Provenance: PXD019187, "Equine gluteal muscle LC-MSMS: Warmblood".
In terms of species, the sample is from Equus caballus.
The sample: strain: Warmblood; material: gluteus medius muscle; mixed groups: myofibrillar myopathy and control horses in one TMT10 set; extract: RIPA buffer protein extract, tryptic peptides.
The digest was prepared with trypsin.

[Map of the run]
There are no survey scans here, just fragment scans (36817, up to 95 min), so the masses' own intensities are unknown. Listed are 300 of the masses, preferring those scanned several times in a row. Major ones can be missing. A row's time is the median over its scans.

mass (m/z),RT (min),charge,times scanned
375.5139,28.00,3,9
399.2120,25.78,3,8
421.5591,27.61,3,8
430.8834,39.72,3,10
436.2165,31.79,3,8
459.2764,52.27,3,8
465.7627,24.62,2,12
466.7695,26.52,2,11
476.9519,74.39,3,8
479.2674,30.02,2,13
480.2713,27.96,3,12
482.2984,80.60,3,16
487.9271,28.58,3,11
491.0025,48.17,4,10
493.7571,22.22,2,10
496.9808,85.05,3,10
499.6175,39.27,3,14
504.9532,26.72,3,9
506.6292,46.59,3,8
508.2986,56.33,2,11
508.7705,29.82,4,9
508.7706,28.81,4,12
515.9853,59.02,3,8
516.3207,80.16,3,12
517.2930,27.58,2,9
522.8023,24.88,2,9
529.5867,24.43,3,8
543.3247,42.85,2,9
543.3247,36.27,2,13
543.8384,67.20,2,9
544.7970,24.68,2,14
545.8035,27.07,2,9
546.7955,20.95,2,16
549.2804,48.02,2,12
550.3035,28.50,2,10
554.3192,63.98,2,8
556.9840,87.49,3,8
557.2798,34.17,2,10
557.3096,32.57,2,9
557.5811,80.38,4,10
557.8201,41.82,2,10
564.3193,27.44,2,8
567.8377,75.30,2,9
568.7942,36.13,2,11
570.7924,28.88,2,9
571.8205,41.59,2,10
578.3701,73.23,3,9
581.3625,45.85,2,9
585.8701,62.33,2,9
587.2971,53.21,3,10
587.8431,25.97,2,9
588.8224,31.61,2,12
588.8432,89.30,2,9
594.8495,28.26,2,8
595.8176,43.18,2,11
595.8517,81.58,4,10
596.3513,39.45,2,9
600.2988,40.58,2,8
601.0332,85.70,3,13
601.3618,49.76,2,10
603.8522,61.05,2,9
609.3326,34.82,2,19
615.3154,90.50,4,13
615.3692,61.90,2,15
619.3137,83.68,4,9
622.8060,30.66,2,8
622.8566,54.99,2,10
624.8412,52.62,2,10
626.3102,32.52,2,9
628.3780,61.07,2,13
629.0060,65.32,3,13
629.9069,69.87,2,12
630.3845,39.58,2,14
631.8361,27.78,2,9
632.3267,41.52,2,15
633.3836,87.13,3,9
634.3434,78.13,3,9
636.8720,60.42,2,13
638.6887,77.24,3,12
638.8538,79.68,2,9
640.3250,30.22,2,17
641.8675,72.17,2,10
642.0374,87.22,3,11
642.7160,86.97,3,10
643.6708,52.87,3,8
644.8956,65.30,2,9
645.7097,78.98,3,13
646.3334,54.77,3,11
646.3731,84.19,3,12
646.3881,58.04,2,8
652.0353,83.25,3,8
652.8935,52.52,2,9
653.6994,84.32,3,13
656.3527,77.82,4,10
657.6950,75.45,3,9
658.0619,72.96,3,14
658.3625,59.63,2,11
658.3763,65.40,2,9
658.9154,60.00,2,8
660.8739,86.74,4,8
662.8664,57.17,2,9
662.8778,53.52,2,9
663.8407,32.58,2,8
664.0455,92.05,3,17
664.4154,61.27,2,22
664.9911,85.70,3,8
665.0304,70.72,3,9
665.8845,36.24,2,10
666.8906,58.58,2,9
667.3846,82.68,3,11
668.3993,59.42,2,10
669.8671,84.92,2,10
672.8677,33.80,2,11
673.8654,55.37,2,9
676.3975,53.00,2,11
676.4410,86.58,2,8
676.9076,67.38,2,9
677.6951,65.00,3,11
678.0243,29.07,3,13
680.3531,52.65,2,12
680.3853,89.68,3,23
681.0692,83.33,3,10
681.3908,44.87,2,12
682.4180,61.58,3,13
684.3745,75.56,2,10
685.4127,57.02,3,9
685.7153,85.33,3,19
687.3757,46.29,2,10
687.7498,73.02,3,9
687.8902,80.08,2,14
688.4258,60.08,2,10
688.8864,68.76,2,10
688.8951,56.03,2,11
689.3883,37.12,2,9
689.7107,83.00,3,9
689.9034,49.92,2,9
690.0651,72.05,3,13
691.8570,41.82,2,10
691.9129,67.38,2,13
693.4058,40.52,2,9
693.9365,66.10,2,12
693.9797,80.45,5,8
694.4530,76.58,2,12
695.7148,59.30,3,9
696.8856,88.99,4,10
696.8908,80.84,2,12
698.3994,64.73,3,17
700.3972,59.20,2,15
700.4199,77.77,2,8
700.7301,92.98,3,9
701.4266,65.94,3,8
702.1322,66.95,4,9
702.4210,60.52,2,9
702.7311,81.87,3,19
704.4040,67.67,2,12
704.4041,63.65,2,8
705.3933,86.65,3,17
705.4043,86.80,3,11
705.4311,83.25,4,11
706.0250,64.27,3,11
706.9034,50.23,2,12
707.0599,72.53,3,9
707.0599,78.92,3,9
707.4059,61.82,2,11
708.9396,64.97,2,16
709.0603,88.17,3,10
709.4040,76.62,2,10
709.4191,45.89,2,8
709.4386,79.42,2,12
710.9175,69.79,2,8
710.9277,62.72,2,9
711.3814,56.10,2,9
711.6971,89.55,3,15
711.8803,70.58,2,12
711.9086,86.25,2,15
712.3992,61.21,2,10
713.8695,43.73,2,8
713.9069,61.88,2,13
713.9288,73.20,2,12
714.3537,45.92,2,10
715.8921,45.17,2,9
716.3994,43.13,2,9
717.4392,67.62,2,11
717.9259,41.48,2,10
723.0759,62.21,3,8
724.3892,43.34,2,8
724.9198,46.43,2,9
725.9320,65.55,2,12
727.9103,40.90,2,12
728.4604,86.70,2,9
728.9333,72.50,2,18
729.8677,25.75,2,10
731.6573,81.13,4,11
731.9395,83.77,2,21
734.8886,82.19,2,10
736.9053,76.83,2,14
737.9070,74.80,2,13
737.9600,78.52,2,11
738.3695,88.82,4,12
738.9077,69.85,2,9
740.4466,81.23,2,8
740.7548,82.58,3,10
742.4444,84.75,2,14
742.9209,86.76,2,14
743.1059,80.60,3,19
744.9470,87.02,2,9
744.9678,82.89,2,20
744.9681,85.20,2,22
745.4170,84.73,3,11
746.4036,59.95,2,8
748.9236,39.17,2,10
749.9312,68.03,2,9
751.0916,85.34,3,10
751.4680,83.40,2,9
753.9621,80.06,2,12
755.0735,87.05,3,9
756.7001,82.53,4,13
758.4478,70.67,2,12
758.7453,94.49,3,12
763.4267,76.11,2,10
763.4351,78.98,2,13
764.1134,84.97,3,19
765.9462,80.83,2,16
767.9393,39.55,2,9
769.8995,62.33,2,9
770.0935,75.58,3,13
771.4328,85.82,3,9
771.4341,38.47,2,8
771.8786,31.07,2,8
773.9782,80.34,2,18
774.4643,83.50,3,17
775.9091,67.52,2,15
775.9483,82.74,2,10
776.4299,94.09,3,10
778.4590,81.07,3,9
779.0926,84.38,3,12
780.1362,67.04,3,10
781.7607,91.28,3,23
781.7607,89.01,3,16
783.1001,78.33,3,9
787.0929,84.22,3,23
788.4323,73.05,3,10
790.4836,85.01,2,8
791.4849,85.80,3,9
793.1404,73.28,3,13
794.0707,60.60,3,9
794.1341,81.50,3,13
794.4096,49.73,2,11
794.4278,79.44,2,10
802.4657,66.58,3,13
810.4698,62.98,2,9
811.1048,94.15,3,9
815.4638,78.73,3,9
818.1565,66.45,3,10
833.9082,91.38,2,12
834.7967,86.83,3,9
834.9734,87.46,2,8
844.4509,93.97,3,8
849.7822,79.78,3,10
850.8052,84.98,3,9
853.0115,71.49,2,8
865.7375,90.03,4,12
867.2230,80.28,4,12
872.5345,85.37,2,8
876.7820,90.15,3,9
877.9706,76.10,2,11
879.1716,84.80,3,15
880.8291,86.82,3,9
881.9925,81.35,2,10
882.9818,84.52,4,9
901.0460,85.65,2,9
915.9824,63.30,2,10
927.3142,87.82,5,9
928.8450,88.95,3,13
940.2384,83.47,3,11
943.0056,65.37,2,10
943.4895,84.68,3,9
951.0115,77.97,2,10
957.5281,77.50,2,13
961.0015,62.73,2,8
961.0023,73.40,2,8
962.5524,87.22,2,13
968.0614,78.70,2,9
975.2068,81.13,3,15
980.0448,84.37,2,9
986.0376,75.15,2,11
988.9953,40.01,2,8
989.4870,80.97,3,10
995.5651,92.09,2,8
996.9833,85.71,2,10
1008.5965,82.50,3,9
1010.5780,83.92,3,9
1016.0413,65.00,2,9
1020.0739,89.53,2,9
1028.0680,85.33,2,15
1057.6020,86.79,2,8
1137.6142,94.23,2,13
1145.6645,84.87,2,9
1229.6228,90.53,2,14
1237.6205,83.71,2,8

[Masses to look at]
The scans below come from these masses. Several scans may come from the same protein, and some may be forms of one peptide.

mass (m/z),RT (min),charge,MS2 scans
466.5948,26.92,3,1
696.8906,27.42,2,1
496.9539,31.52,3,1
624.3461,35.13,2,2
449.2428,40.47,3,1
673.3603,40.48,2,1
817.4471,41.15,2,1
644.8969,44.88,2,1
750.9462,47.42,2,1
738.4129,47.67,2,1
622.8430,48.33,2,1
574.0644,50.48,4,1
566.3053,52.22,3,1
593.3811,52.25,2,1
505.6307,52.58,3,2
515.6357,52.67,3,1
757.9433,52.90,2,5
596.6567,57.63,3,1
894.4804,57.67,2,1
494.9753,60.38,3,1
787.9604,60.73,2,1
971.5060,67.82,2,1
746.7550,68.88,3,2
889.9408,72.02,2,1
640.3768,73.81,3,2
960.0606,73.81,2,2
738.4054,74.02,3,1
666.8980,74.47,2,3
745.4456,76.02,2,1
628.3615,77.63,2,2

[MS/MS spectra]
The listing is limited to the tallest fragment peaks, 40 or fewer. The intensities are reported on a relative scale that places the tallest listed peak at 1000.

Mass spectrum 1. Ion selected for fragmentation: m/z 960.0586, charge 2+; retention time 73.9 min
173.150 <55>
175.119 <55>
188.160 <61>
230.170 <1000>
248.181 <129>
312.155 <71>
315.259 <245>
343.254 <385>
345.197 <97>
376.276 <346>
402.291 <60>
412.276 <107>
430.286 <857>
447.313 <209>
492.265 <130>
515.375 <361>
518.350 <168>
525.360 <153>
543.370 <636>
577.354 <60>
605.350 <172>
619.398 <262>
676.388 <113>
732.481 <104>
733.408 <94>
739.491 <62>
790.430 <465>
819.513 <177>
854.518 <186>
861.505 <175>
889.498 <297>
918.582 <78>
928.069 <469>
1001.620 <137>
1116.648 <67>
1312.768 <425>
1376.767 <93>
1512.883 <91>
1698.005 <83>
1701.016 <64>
Match: (tmt)-ISIPVDM(ox)VSITAAK(tmt) (very strong, 99%)
From: Nebulin (NEB, F6U1P4)
Ion assignments:
mz,ion
230.170,intact tag
312.155,PVD internal
315.259,a1
343.254,b1
376.276,y1
402.291,a2
412.276,b2-H2O
430.286,b2
447.313,y2
515.375,a3
518.350,y3
525.360,b3-H2O
543.370,b3
619.398,y4
732.481,y5
739.491,b5
819.513,y6
854.518,b6
918.582,y7
928.069,p-CH4SO(2+)
1001.620,y8-CH4SO
1116.648,y9-CH4SO
1312.768,y11-CH4SO
1376.767,y11
1512.883,y13-CH4SO

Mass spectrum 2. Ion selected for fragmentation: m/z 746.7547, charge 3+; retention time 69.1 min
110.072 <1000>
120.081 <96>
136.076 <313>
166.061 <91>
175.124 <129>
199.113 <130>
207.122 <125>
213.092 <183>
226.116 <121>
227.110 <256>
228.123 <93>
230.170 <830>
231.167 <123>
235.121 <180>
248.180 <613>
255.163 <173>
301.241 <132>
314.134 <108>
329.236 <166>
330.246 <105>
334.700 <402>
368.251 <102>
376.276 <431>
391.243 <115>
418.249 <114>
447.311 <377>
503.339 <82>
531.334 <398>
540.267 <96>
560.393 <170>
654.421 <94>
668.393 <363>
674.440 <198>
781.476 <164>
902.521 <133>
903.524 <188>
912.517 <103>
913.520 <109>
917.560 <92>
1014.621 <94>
Match: (tmt)-TSIHIMPDTPEINLAK(tmt) (very strong, 99%)
From: Nebulin (NEB, F6U1P4)
Ion assignments:
mz,ion
110.072,H immonium
230.170,intact tag
314.134,PDT internal
334.700,b4(2+)
376.276,y1
391.243,b5(2+)
418.249,b2
447.311,y2
503.339,a3
531.334,b3
560.393,y3
668.393,b4
674.440,y4
781.476,b5
912.517,b6
913.520,b6 M+1

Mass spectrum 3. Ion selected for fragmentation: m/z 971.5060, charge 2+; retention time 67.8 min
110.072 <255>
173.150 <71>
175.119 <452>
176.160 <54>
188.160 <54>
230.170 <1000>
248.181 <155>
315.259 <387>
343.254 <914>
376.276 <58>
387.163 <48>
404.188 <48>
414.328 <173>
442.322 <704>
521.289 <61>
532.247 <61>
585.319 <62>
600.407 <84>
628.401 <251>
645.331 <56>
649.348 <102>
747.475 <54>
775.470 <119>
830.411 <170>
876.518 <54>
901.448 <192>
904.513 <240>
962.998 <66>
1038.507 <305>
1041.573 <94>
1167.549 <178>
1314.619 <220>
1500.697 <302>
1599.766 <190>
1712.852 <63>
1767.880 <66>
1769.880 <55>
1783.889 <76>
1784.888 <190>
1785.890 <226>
Match: (tmt)-LVWFEHAGQIQNDR (very strong, 99%)
From: Nebulin (NEB, F6U1P4)
Ion assignments:
mz,ion
110.072,H immonium
175.119,y1
230.170,intact tag
315.259,a1
343.254,b1
387.163,y3-NH3
404.188,y3
414.328,a2
442.322,b2
532.247,y4
585.319,b8(2+)
600.407,a3
628.401,b3
645.331,y5
649.348,b9(2+)
747.475,a4
775.470,b4
830.411,y7
876.518,a5
901.448,y8
904.513,b5
962.998,p-NH3(2+)
1038.507,y9
1041.573,b6
1167.549,y10
1314.619,y11
1500.697,y12
1599.766,y13

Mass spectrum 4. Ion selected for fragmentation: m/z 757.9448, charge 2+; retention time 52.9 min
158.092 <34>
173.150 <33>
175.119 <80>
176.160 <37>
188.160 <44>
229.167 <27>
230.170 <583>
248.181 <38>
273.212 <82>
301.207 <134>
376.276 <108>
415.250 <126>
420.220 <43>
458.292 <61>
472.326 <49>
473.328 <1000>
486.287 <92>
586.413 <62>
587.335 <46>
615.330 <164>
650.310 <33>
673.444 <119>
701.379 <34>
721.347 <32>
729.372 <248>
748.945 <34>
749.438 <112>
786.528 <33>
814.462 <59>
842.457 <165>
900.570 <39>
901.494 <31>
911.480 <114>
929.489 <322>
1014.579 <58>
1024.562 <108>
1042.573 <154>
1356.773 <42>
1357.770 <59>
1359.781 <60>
Match: (tmt)-ANAENISIPK(tmt) (very strong, 99%)
From: Nebulin (NEB, F6U1P4)
Ion assignments:
mz,ion
230.170,intact tag
273.212,a1
301.207,b1
376.276,y1
415.250,b2
458.292,a3
473.328,y2
486.287,b3
586.413,y3
587.335,a4
615.330,b4
673.444,y4
701.379,a5
729.372,b5
748.945,p-H2O(2+)
749.438,p-NH3(2+)
786.528,y5
814.462,a6
842.457,b6
900.570,y6
901.494,a7
911.480,b7-H2O
929.489,b7
1014.579,a8
1024.562,b8-H2O
1042.573,b8

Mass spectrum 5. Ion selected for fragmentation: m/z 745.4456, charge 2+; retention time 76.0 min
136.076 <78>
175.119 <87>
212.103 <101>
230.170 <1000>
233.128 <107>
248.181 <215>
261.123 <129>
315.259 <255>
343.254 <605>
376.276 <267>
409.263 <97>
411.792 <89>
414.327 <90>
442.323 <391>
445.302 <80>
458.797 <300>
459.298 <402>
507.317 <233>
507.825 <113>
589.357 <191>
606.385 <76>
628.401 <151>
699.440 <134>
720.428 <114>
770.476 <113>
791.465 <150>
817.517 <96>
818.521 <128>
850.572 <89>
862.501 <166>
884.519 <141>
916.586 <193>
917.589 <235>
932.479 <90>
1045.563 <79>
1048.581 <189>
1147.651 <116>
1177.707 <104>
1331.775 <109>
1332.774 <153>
Match: (tmt)-LVWAANVMK(tmt) (very strong, 99%)
From: Nebulin (NEB, F6U1P4)
Ion assignments:
mz,ion
230.170,intact tag
315.259,a1
343.254,b1
376.276,y1
414.327,a2
442.323,b2
507.317,y2
589.357,y3-NH3
606.385,y3
628.401,b3
699.440,b4
720.428,y4
770.476,b5
791.465,y5
862.501,y6
884.519,b6
1048.581,y7
1147.651,y8

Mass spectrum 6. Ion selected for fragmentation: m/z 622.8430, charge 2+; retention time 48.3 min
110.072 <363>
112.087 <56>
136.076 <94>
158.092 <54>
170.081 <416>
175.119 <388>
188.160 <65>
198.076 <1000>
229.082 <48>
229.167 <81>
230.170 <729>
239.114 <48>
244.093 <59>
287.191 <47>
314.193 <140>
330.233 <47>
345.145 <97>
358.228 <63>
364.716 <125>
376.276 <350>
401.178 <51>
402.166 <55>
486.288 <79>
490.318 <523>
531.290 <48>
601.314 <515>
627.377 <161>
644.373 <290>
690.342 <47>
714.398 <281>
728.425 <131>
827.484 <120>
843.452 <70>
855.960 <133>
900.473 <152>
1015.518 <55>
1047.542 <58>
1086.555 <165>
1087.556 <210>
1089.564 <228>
Match: (tmt)-GAQDLLNER (very strong, 99%)
From: Nebulin (NEB, F6U1P4)
Ion assignments:
mz,ion
112.087,R-NH3 immonium
158.092,y1-NH3
175.119,y1
230.170,intact tag
287.191,b1
330.233,a2
358.228,b2
401.178,y3-NH3
486.288,b3
531.290,y4
601.314,b4
644.373,y5
714.398,b5
827.484,b6

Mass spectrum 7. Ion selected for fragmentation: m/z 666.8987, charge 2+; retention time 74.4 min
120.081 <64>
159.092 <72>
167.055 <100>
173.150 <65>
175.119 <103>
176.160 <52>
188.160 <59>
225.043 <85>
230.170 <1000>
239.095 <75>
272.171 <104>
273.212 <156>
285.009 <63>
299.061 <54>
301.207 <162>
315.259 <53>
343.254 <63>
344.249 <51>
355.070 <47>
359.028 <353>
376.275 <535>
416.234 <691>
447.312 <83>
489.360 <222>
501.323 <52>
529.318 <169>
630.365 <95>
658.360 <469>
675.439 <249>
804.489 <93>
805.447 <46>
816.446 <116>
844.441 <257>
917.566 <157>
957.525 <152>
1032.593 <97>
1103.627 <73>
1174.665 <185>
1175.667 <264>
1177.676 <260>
Match: (tmt)-ADLEWLK(tmt) (very strong, 99%)
From: Nebulin (NEB, F6U1P4)
Ion assignments:
mz,ion
159.092,W immonium
230.170,intact tag
273.212,a1
301.207,b1
376.275,y1
416.234,b2
489.360,y2
501.323,a3
529.318,b3
630.365,a4
658.360,b4
675.439,y3
804.489,y4
816.446,a5
844.441,b5
917.566,y5
957.525,b6
1032.593,y6

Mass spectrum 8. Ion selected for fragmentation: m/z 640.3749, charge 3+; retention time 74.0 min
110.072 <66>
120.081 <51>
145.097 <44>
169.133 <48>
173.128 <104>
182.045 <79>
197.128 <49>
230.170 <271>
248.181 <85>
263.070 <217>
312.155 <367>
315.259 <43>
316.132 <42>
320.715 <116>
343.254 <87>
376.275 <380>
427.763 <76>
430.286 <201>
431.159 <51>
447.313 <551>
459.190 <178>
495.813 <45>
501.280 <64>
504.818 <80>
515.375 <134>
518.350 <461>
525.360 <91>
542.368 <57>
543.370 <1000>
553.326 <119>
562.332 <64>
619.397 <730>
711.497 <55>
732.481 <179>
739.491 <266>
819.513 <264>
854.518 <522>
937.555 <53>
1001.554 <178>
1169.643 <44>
Same neutral mass as scan 1, at another charge and at about the same time. The peaks in common include scan 1's b5, b6, y1, y2, y3, y4, y5 and y6.
Match: (tmt)-ISIPVDM(ox)VSITAAK(tmt) (very strong, 99%)
From: Nebulin (NEB, F6U1P4)
Ion assignments:
mz,ion
169.133,PV-CO internal
197.128,PV internal
230.170,intact tag
263.070,DM(ox) internal
312.155,PVD internal
315.259,a1
343.254,b1
376.275,y1
430.286,b2
447.313,y2
459.190,PVDM(ox) internal
515.375,a3
518.350,y3
525.360,b3-H2O
543.370,b3
619.397,y4
711.497,a5
732.481,y5
739.491,b5
819.513,y6
854.518,b6
937.555,b7-CH4SO
1001.554,b7
1169.643,b9-H2O

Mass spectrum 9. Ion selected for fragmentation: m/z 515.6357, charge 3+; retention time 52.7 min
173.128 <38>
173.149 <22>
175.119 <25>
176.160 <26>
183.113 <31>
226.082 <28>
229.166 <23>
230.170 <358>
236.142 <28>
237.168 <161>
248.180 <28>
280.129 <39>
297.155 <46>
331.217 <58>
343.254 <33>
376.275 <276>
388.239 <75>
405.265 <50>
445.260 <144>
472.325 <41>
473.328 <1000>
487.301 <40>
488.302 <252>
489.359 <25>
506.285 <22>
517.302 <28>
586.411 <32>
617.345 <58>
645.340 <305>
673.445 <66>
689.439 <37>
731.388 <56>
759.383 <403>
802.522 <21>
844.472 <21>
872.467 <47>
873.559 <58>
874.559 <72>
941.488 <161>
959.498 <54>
Match: (tmt)-TNAENISIPK(tmt) (very strong, 99%)
From: Nebulin (NEB, F6U1P4)
Ion assignments:
mz,ion
230.170,intact tag
237.168,y2(2+)
331.217,b1
376.275,y1
445.260,b2
473.328,y2
488.302,a3
586.411,y3
617.345,a4
645.340,b4
673.445,y4
731.388,a5
759.383,b5
844.472,a6
872.467,b6
941.488,b7-H2O
959.498,b7

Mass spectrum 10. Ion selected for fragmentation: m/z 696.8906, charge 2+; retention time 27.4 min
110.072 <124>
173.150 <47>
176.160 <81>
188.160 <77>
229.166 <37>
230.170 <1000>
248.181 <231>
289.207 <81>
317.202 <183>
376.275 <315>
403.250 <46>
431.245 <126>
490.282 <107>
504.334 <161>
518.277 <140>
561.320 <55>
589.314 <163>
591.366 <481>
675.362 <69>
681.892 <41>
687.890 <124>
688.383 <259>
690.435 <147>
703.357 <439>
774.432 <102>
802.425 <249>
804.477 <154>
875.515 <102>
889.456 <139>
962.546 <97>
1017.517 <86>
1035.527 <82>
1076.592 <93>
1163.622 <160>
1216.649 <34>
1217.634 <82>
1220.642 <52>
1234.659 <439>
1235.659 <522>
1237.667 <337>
Match: (tmt)-SNSANVSQK(tmt) (very strong, 99%)
From: Nebulin (NEB, F6U1P4)
Ion assignments:
mz,ion
230.170,intact tag
289.207,a1
317.202,b1
376.275,y1
403.250,a2
431.245,b2
490.282,a3
504.334,y2
518.277,b3
561.320,a4
589.314,b4
591.366,y3
675.362,a5
687.890,p-H2O(2+)
688.383,p-NH3(2+)
690.435,y4
703.357,b5
774.432,a6
802.425,b6
804.477,y5
875.515,y6
889.456,b7
962.546,y7
1017.517,b8
1076.592,y8

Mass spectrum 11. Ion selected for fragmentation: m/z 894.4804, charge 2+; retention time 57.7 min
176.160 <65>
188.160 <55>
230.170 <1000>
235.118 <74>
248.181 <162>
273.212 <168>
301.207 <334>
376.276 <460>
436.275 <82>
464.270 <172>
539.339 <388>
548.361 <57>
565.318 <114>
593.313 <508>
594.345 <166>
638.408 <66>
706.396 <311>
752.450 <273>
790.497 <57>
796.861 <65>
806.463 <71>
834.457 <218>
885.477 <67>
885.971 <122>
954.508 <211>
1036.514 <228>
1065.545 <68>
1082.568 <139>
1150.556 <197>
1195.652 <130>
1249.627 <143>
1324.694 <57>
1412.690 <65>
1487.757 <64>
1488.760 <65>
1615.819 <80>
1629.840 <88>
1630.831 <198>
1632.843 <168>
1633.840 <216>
Match: (tmt)-AYELQSDNVYK(tmt) (very strong, 99%)
From: Nebulin (NEB, F6U1P4)
Ion assignments:
mz,ion
230.170,intact tag
273.212,a1
301.207,b1
376.276,y1
436.275,a2
464.270,b2
539.339,y2
565.318,a3
593.313,b3
638.408,y3
706.396,b4
752.450,y4
806.463,a5
834.457,b5
885.477,p-H2O(2+)
885.971,p-NH3(2+)
954.508,y6
1036.514,b7
1065.545,y7-NH3
1082.568,y7
1150.556,b8
1195.652,y8
1249.627,b9
1324.694,y9
1412.690,b10
1487.757,y10
1488.760,y10 M+1

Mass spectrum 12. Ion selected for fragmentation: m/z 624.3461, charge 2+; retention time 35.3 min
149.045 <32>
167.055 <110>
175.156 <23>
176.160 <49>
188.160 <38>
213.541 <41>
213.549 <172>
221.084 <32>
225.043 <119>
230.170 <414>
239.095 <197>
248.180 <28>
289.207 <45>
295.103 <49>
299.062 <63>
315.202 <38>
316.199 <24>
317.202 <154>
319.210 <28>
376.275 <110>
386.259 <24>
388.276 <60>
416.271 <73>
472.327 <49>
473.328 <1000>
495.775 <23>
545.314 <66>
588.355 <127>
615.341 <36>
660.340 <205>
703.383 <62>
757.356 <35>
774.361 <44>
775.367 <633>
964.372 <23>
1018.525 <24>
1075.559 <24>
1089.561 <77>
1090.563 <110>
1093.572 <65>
Match: (tmt)-SVEDDPK(tmt) (very strong, 99%)
From: Nebulin (NEB, F6U1P4)
Ion assignments:
mz,ion
230.170,intact tag
289.207,a1
317.202,b1
376.275,y1
388.276,a2
416.271,b2
473.328,y2
545.314,b3
588.355,y3
615.341,p-H2O(2+)
660.340,b4
703.383,y4
757.356,b5-H2O
775.367,b5

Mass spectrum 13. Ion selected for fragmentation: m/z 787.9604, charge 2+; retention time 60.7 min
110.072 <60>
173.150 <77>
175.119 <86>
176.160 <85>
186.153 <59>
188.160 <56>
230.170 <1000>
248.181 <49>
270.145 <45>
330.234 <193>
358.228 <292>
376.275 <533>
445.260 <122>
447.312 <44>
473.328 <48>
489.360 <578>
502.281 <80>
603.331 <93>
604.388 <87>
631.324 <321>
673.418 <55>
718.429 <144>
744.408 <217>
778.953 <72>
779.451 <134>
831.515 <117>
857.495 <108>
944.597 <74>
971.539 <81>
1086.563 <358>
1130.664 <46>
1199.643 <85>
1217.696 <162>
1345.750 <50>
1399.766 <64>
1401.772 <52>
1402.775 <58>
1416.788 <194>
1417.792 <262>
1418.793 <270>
Match: (tmt)-QSGEILNDIK(tmt) (very strong, 99%)
From: Nebulin (NEB, F6U1P4)
Ion assignments:
mz,ion
230.170,intact tag
330.234,a1
358.228,b1
376.275,y1
445.260,b2
489.360,y2
502.281,b3
603.331,a4
604.388,y3
631.324,b4
718.429,y4
744.408,b5
778.953,p-H2O(2+)
779.451,p-NH3(2+)
831.515,y5
857.495,b6
944.597,y6
971.539,b7
1086.563,b8
1130.664,y8
1199.643,b9
1217.696,y9

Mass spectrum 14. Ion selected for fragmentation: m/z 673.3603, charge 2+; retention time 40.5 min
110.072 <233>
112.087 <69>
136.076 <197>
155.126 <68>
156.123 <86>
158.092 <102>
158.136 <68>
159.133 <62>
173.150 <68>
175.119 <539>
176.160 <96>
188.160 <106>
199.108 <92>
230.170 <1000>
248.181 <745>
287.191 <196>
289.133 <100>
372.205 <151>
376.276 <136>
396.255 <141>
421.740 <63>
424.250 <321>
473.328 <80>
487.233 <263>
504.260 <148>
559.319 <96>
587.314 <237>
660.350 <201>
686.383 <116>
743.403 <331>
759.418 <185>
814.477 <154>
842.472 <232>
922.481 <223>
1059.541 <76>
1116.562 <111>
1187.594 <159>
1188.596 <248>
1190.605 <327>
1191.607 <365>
Match: (tmt)-GHYVGVPTMR (very strong, 99%)
From: Nebulin (NEB, F6U1P4)
Ion assignments:
mz,ion
110.072,H immonium
112.087,R-NH3 immonium
136.076,Y immonium
158.092,y1-NH3
175.119,y1
199.108,PT internal
230.170,intact tag
287.191,b1
289.133,y2-NH3
372.205,b5(2+)
396.255,a2
421.740,b6(2+)
424.250,b2
487.233,y4-NH3
504.260,y4
559.319,a3
587.314,b3
660.350,y6
686.383,b4
743.403,b5
759.418,y7
814.477,a6
842.472,b6
922.481,y8
1059.541,y9

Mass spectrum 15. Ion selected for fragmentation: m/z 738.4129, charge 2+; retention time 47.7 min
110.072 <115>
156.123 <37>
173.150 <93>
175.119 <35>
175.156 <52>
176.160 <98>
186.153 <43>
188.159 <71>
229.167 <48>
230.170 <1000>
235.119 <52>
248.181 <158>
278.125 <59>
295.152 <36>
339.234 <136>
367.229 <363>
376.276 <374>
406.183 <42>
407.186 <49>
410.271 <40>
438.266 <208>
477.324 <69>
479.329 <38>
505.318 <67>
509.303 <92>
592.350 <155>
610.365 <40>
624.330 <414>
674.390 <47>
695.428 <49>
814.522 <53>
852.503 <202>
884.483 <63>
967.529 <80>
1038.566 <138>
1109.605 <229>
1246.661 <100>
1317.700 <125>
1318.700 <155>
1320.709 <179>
Match: (tmt)-HAADIFSEK(tmt) (very strong, 99%)
From: Nebulin (NEB, F6U1P4)
Ion assignments:
mz,ion
110.072,H immonium
230.170,intact tag
339.234,a1
367.229,b1
376.276,y1
410.271,a2
438.266,b2
505.318,y2
509.303,b3
592.350,y3
624.330,b4
852.503,y5
884.483,b6
967.529,y6
1038.566,y7
1109.605,y8

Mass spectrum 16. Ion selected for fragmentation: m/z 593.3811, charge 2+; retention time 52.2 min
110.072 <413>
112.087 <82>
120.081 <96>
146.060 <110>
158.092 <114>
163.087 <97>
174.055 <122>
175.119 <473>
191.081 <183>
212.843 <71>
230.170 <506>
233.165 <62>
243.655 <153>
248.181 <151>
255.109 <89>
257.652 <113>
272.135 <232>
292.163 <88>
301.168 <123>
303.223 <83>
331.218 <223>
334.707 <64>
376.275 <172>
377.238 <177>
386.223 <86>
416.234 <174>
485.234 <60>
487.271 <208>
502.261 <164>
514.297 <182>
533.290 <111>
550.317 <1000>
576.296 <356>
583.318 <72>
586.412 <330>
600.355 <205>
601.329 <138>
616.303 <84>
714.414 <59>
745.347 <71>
Match: (tmt)-ADAIPIK(tmt) (strong, 85%)
From: Nebulin (NEB, F6U1P4)
Ion assignments:
mz,ion
230.170,intact tag
376.275,y1
416.234,b2
487.271,b3
586.412,y3
600.355,b4

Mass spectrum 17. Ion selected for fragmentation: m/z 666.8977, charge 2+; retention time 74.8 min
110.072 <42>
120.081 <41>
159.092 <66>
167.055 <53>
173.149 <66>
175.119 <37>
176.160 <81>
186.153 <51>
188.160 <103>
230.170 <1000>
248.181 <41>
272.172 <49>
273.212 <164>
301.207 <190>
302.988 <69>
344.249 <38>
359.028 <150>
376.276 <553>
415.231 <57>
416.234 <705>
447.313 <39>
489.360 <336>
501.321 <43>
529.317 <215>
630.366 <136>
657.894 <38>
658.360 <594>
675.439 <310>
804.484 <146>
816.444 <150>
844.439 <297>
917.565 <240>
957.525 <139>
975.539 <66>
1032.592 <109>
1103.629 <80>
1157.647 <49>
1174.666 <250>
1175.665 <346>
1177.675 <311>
The same precursor as scan 7 and at about the same time. Shared peaks include scan 7's b5, b6, y1, y2, y3, y4, y5 and y6.
Match: (tmt)-ADLEWLK(tmt) (very strong, 99%)
From: Nebulin (NEB, F6U1P4)
Ion assignments:
mz,ion
159.092,W immonium
230.170,intact tag
273.212,a1
301.207,b1
376.276,y1
416.234,b2
489.360,y2
501.321,a3
529.317,b3
630.366,a4
657.894,p-H2O(2+)
658.360,b4
675.439,y3
804.484,y4
816.444,a5
844.439,b5
917.565,y5
957.525,b6
1032.592,y6

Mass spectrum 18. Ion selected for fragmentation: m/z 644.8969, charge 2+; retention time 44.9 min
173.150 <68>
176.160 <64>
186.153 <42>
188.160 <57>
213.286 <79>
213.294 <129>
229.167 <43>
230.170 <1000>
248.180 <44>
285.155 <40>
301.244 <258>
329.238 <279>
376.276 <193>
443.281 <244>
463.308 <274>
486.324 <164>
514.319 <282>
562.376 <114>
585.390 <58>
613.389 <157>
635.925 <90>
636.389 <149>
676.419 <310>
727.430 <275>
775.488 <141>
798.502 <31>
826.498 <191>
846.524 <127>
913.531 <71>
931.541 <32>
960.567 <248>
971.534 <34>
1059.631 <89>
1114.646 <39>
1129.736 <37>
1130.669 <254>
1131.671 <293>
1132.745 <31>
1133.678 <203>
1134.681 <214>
Match: (tmt)-VNAVNVSK(tmt) (very strong, 99%)
From: Nebulin (NEB, F6U1P4)
Ion assignments:
mz,ion
230.170,intact tag
285.155,NAV internal
301.244,a1
329.238,b1
376.276,y1
443.281,b2
463.308,y2
486.324,a3
514.319,b3
562.376,y3
585.390,a4
613.389,b4
636.389,p-NH3(2+)
676.419,y4
727.430,b5
775.488,y5
798.502,a6
826.498,b6
846.524,y6
913.531,b7
960.567,y7

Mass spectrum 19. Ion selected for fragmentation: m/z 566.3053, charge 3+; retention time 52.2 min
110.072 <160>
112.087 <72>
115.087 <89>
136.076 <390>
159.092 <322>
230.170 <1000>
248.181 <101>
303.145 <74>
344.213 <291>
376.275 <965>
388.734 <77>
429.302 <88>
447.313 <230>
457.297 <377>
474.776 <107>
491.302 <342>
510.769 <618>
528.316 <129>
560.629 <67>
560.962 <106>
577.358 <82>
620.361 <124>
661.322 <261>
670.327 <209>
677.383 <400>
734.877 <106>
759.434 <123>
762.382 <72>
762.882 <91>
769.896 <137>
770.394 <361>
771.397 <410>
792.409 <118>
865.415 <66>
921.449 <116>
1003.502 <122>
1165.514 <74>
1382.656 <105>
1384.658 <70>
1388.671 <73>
Match: (tmt)-NIYREDWDK(tmt) (very strong, 99%)
From: Nebulin (NEB, F6U1P4)
Ion assignments:
mz,ion
112.087,R-NH3 immonium
136.076,Y immonium
159.092,W immonium
230.170,intact tag
344.213,b1
376.275,y1
388.734,b4(2+)
429.302,a2
457.297,b2
491.302,y2
510.769,b6(2+)
560.629,p-NH3(3+)
560.962,p-NH3(3+) M+1
620.361,b3
661.322,b8(2+)
677.383,y3
759.434,b4-NH3
792.409,y4
921.449,y5
1003.502,b6-NH3

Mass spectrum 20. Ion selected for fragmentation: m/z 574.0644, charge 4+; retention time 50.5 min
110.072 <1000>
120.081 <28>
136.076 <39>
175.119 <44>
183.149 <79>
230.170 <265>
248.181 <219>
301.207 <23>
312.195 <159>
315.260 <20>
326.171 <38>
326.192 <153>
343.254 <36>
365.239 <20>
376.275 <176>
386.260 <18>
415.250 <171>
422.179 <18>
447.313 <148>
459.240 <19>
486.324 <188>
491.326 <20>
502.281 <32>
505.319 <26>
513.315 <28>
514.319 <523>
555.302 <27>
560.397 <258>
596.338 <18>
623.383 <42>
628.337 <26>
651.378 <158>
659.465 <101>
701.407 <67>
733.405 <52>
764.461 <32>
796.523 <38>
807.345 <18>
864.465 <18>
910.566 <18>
Match: (tmt)-ANVHIPIDM(ox)M(ox)NHVLAK(tmt) (very strong, 99%)
From: Nebulin (NEB, F6U1P4)
Ion assignments:
mz,ion
110.072,H immonium
230.170,intact tag
301.207,b1
326.171,PID internal
326.192,b4(2+)
376.275,y1
415.250,b2
447.313,y2
486.324,a3
514.319,b3
560.397,y3
623.383,a4
651.378,b4
659.465,y4
764.461,b5
796.523,y5
910.566,y6

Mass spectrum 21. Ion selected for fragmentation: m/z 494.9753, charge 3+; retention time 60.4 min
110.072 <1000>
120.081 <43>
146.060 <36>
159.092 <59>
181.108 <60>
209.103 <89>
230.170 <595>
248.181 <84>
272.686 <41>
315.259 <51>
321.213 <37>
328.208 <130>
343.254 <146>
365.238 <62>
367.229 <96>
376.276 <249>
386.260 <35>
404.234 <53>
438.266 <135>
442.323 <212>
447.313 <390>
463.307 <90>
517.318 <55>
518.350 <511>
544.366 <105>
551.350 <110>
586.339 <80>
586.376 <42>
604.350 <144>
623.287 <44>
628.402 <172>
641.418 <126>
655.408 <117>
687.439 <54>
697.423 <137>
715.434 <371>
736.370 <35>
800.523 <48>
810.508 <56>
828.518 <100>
Match: (tmt)-LVWSIHAAK(tmt) (very strong, 99%)
From: Nebulin (NEB, F6U1P4)
Ion assignments:
mz,ion
110.072,H immonium
159.092,W immonium
181.108,HA-CO internal
209.103,HA internal
230.170,intact tag
315.259,a1
328.208,y4(2+)
343.254,b1
376.276,y1
442.323,b2
447.313,y2
518.350,y3
628.402,b3
655.408,y4
687.439,a4
697.423,b4-H2O
715.434,b4
800.523,a5
810.508,b5-H2O
828.518,b5

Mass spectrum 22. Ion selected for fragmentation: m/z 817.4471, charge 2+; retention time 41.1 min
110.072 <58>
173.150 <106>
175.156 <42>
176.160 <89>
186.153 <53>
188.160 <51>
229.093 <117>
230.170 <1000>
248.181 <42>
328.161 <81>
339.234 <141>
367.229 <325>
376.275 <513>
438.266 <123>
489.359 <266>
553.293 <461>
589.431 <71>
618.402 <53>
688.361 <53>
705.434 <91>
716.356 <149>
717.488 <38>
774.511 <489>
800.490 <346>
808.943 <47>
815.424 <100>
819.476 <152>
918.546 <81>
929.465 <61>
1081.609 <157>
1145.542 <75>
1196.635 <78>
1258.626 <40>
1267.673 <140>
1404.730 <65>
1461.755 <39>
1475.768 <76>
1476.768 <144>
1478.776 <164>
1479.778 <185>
Match: (tmt)-HADYVNSELK(tmt) (very strong, 99%)
From: Nebulin (NEB, F6U1P4)
Ion assignments:
mz,ion
110.072,H immonium
230.170,intact tag
339.234,a1
367.229,b1
376.275,y1
438.266,b2
489.359,y2
553.293,b3
618.402,y3
688.361,a4
705.434,y4
716.356,b4
808.943,p-NH3(2+)
815.424,b5
819.476,y5
918.546,y6
929.465,b6
1081.609,y7
1145.542,b8
1196.635,y8
1258.626,b9
1267.673,y9

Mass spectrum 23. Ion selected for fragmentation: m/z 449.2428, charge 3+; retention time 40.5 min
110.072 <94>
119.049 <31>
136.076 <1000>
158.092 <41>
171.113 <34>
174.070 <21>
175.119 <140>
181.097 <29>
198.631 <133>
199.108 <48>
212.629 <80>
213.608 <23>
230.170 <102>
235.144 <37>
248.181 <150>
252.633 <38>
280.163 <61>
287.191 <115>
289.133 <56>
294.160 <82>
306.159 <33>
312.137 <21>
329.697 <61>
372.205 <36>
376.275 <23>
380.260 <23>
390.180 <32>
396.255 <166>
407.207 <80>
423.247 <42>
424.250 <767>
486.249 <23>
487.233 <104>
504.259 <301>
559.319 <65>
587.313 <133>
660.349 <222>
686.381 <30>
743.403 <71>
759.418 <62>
Same neutral mass as scan 14, at another charge and at about the same time. Recurring here: that scan's b3, b4, b5, b5(2+), y1, y4, y6 and y7.
Match: (tmt)-GHYVGVPTMR (very strong, 99%)
From: Nebulin (NEB, F6U1P4)
Ion assignments:
mz,ion
110.072,H immonium
136.076,Y immonium
158.092,y1-NH3
171.113,PT-CO internal
175.119,y1
181.097,PT-H2O internal
199.108,PT internal
212.629,b2(2+)
230.170,intact tag
252.633,y4(2+)
287.191,b1
289.133,y2-NH3
294.160,b3(2+)
306.159,y2
372.205,b5(2+)
390.180,y3-NH3
396.255,a2
407.207,y3
424.250,b2
486.249,y4-H2O
487.233,y4-NH3
504.259,y4
559.319,a3
587.313,b3
660.349,y6
686.381,b4
743.403,b5
759.418,y7

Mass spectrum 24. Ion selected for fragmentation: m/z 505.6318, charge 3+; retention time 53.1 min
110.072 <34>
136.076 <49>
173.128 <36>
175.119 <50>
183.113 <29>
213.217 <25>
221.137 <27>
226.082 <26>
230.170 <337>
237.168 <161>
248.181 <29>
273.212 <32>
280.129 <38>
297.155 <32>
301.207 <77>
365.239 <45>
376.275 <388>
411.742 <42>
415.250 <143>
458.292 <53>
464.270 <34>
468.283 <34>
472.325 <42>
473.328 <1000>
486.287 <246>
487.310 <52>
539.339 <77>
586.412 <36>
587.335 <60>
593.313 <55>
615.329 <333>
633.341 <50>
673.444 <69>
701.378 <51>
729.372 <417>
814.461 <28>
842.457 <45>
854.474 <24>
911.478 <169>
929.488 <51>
The same neutral mass as scan 4, in a different charge state and at about the same time. Recurring here: scan 4's b4, b5, b6, b7, y1, y2, y3 and y4.
Match: (tmt)-ANAENISIPK(tmt) (very strong, 99%)
From: Nebulin (NEB, F6U1P4)
Ion assignments:
mz,ion
230.170,intact tag
237.168,y2(2+)
273.212,a1
301.207,b1
376.275,y1
415.250,b2
458.292,a3
473.328,y2
486.287,b3
586.412,y3
587.335,a4
615.329,b4
673.444,y4
701.378,a5
729.372,b5
814.461,a6
842.457,b6
911.478,b7-H2O
929.488,b7

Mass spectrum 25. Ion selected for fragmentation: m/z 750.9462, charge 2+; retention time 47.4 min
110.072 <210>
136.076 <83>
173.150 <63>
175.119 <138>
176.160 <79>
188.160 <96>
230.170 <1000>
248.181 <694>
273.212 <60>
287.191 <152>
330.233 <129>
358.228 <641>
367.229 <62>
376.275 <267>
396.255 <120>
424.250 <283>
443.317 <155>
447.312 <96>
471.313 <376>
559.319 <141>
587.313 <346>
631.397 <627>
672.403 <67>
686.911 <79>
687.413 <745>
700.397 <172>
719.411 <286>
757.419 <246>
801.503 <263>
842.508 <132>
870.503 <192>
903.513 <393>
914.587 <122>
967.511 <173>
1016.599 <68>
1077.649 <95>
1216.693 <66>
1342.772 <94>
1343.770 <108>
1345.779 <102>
Match: (tmt)-GHYIGLPSAK(tmt) (very strong, 99%)
From: Nebulin (NEB, F6U1P4)
Ion assignments:
mz,ion
110.072,H immonium
136.076,Y immonium
230.170,intact tag
287.191,b1
376.275,y1
396.255,a2
424.250,b2
447.312,y2
559.319,a3
587.313,b3
631.397,y4
672.403,a4
700.397,b4
757.419,b5
801.503,y6
842.508,a6
870.503,b6
914.587,y7
1077.649,y8

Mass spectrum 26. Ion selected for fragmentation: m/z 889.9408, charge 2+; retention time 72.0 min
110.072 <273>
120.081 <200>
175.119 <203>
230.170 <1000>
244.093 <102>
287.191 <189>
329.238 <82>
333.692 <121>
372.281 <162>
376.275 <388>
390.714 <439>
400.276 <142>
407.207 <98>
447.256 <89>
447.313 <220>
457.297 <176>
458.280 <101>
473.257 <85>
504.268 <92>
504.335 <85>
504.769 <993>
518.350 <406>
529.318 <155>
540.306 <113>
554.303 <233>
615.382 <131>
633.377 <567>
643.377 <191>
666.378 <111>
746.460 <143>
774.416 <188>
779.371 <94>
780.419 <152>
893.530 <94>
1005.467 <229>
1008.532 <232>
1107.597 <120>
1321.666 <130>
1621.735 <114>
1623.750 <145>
Match: (tmt)-GIGWMPEGSVEMTR (very strong, 99%)
From: Nebulin (NEB, F6U1P4)
Ion assignments:
mz,ion
175.119,y1
230.170,intact tag
287.191,b1
372.281,a2
400.276,b2
407.207,y3
457.297,b3
615.382,a4
643.377,b4
774.416,b5
779.371,y7
1005.467,y9
Probably mixed in: (tmt)-LGEHNIDVLEGNEQFINAAK(tmt)/3 at m/z 890.48, with y1 376.275, y2 447.313, y3 518.350, b3 529.318, b4 666.378, b5 780.419, b7 1008.532, b8 1107.597

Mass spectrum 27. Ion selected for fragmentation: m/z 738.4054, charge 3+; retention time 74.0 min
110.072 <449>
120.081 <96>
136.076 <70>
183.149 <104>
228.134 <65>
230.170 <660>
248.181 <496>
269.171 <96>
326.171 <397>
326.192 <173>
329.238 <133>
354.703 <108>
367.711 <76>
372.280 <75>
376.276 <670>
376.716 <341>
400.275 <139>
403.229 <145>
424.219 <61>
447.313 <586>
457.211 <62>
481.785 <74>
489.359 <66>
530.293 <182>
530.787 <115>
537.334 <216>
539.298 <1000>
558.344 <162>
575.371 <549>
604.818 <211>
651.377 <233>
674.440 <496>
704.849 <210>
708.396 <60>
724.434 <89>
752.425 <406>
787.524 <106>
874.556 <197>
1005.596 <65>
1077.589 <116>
Match: (tmt)-GIHNTPLDMMSIVQAK(tmt) (very strong, 99%)
From: Nebulin (NEB, F6U1P4)
Ion assignments:
mz,ion
110.072,H immonium
228.134,VQ internal
230.170,intact tag
269.171,b3(2+)
326.171,PLD internal
326.192,b4(2+)
367.711,b5-H2O(2+)
372.280,a2
376.276,y1
376.716,b5(2+)
400.275,b2
447.313,y2
457.211,PLDM internal
481.785,b7(2+)
530.293,b8-H2O(2+)
530.787,b8-NH3(2+)
537.334,b3
539.298,b8(2+)
558.344,y3-NH3
575.371,y3
604.818,b9(2+)
651.377,b4
674.440,y4
704.849,b11-H2O(2+)
724.434,a5
752.425,b5
787.524,y5
874.556,y6
1005.596,y7
1077.589,b8

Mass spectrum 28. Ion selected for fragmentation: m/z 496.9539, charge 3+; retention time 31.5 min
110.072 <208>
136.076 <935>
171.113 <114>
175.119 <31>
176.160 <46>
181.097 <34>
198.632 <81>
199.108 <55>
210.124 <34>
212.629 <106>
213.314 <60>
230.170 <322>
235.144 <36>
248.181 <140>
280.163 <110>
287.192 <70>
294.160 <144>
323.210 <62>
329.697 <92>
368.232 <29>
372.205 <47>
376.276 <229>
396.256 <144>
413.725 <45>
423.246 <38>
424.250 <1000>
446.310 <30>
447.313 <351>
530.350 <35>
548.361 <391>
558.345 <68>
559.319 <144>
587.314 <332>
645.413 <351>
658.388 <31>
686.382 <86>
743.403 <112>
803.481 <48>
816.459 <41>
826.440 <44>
Match: (tmt)-GHYVGTPTAK(tmt) (very strong, 99%)
From: Nebulin (NEB, F6U1P4)
Ion assignments:
mz,ion
110.072,H immonium
136.076,Y immonium
171.113,TP-CO internal
181.097,TP-H2O internal
199.108,TP internal
212.629,b2(2+)
230.170,intact tag
287.192,b1
294.160,b3(2+)
323.210,y4(2+)
372.205,b5(2+)
376.276,y1
396.256,a2
413.725,b6-H2O(2+)
424.250,b2
447.313,y2
530.350,y3-H2O
548.361,y3
559.319,a3
587.314,b3
645.413,y4
658.388,a4
686.382,b4
743.403,b5
803.481,y6
826.440,b6-H2O

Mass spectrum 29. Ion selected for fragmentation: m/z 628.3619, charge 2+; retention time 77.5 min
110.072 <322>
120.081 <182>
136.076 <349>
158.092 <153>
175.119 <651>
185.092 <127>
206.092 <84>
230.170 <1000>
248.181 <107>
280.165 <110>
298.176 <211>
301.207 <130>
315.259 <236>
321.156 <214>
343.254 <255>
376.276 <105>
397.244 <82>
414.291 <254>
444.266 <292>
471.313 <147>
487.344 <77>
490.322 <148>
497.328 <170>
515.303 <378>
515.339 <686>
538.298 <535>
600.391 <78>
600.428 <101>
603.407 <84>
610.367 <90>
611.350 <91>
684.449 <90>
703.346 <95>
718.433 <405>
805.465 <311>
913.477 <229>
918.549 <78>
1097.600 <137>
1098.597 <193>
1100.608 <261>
Match: (tmt)-IFLDSIYR (very strong, 99%)
From: Nebulin (NEB, F6U1P4)
Ion assignments:
mz,ion
120.081,F immonium
136.076,Y immonium
158.092,y1-NH3
175.119,y1
230.170,intact tag
315.259,a1
321.156,y2-NH3
343.254,b1
490.322,b2
538.298,y4
603.407,b3
718.433,b4
805.465,b5
913.477,y7
918.549,b6

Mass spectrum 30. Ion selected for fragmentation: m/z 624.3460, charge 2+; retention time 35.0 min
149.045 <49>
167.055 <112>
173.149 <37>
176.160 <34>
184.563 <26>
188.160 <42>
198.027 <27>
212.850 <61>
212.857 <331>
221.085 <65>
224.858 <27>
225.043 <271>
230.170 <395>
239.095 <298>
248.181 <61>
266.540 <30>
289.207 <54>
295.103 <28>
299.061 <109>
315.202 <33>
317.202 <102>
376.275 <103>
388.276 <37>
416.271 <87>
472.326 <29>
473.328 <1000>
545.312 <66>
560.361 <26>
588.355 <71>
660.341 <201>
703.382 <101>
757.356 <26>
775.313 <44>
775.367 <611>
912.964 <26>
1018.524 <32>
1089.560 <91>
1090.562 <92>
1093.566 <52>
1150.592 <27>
The same precursor as scan 12 and at about the same time. Recurring here: scan 12's b2, b3, b4, b5, y1, y2, y3 and y4.
Match: (tmt)-SVEDDPK(tmt) (very strong, 99%)
From: Nebulin (NEB, F6U1P4)
Ion assignments:
mz,ion
230.170,intact tag
289.207,a1
317.202,b1
376.275,y1
388.276,a2
416.271,b2
473.328,y2
545.312,b3
588.355,y3
660.341,b4
703.382,y4
757.356,b5-H2O
775.367,b5

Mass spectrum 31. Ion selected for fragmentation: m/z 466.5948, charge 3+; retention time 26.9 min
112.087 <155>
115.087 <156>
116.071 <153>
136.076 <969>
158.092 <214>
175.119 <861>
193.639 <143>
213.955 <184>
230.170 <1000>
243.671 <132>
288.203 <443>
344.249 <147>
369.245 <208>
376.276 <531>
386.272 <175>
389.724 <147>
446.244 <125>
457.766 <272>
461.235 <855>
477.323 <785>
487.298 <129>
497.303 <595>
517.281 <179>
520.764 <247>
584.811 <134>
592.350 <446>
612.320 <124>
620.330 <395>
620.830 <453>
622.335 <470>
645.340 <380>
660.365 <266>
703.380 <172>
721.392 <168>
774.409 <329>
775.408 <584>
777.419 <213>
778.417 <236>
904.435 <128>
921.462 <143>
Match: (tmt)-RQYEDTK(tmt) (very strong, 99%)
From: Nebulin (NEB, F6U1P4)
Ion assignments:
mz,ion
112.087,R-NH3 immonium
136.076,Y immonium
193.639,b1(2+)
230.170,intact tag
376.276,y1
386.272,b1
461.235,b5(2+)
477.323,y2
497.303,b2-NH3
592.350,y3
660.365,b3-NH3
703.380,y4-H2O
721.392,y4
904.435,b5-NH3
921.462,b5

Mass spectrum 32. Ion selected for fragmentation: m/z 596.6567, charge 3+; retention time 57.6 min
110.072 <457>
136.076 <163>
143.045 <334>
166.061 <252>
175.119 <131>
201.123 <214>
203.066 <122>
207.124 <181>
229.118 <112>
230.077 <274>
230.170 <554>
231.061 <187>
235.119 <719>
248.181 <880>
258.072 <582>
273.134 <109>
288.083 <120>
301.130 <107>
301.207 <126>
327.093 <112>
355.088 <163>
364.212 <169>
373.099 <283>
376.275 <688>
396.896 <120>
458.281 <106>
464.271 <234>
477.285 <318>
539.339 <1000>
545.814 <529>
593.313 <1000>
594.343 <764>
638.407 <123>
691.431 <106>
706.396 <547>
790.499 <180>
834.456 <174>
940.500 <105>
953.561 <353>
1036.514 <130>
Same neutral mass as scan 11, at another charge and at about the same time. Recurring here: that scan's b2, b3, b4, b5, b7, y1, y2 and y3.
Match: (tmt)-AYELQSDNVYK(tmt) (very strong, 99%)
From: Nebulin (NEB, F6U1P4)
Ion assignments:
mz,ion
136.076,Y immonium
230.170,intact tag
301.207,b1
376.275,y1
464.271,b2
539.339,y2
593.313,b3
638.407,y3
706.396,b4
834.456,b5
1036.514,b7

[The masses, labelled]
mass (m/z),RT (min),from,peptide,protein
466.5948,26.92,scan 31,(tmt)-RQYEDTK(tmt),NEB
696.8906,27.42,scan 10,(tmt)-SNSANVSQK(tmt),NEB
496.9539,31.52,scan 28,(tmt)-GHYVGTPTAK(tmt),NEB
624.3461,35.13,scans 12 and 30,(tmt)-SVEDDPK(tmt),NEB
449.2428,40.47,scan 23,(tmt)-GHYVGVPTMR,NEB
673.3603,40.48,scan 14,(tmt)-GHYVGVPTMR,NEB
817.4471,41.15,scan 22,(tmt)-HADYVNSELK(tmt),NEB
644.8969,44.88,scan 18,(tmt)-VNAVNVSK(tmt),NEB
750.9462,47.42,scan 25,(tmt)-GHYIGLPSAK(tmt),NEB
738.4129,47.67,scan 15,(tmt)-HAADIFSEK(tmt),NEB
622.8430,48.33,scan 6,(tmt)-GAQDLLNER,NEB
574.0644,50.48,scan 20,(tmt)-ANVHIPIDM(ox)M(ox)NHVLAK(tmt),NEB
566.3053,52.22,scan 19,(tmt)-NIYREDWDK(tmt),NEB
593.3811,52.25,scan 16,(tmt)-ADAIPIK(tmt),NEB
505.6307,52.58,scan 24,(tmt)-ANAENISIPK(tmt),NEB
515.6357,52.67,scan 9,(tmt)-TNAENISIPK(tmt),NEB
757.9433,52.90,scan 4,(tmt)-ANAENISIPK(tmt),NEB
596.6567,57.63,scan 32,(tmt)-AYELQSDNVYK(tmt),NEB
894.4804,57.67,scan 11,(tmt)-AYELQSDNVYK(tmt),NEB
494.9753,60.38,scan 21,(tmt)-LVWSIHAAK(tmt),NEB
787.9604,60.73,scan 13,(tmt)-QSGEILNDIK(tmt),NEB
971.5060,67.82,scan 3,(tmt)-LVWFEHAGQIQNDR,NEB
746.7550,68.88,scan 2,(tmt)-TSIHIMPDTPEINLAK(tmt),NEB
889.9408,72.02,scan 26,(tmt)-GIGWMPEGSVEMTR,NEB
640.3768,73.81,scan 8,(tmt)-ISIPVDM(ox)VSITAAK(tmt),NEB
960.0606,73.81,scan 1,(tmt)-ISIPVDM(ox)VSITAAK(tmt),NEB
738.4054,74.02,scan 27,(tmt)-GIHNTPLDMMSIVQAK(tmt),NEB
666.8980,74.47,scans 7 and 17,(tmt)-ADLEWLK(tmt),NEB
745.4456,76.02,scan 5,(tmt)-LVWAANVMK(tmt),NEB
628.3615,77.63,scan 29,(tmt)-IFLDSIYR,NEB

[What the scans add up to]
- Scans 1, 2, 3, 4, 5, 6, 7, 8, 9, 10, 11, 12, 13, 14, 15, 16, 17, 18, 19, 20, 21, 22, 23, 24, 25, 26, 27, 28, 29, 30, 31 and 32: 26 peptides of Nebulin (NEB, F6U1P4). These scans cover residues 3959-3967, 3985-3991, 4021-4027, 4100-4110, 4118-4131, 4134-4142, 4271-4279, 4295-4310, 4354-4360, 4500-4509, 4540-4553, 4653-4662, 4672-4704, 4742-4751, 4999-5007, 5109-5116, 5138-5147, 5347-5355, 5380-5389, 5469-5478, 5483-5496, 5696-5705 and 5746-5768 of its 8067 residues.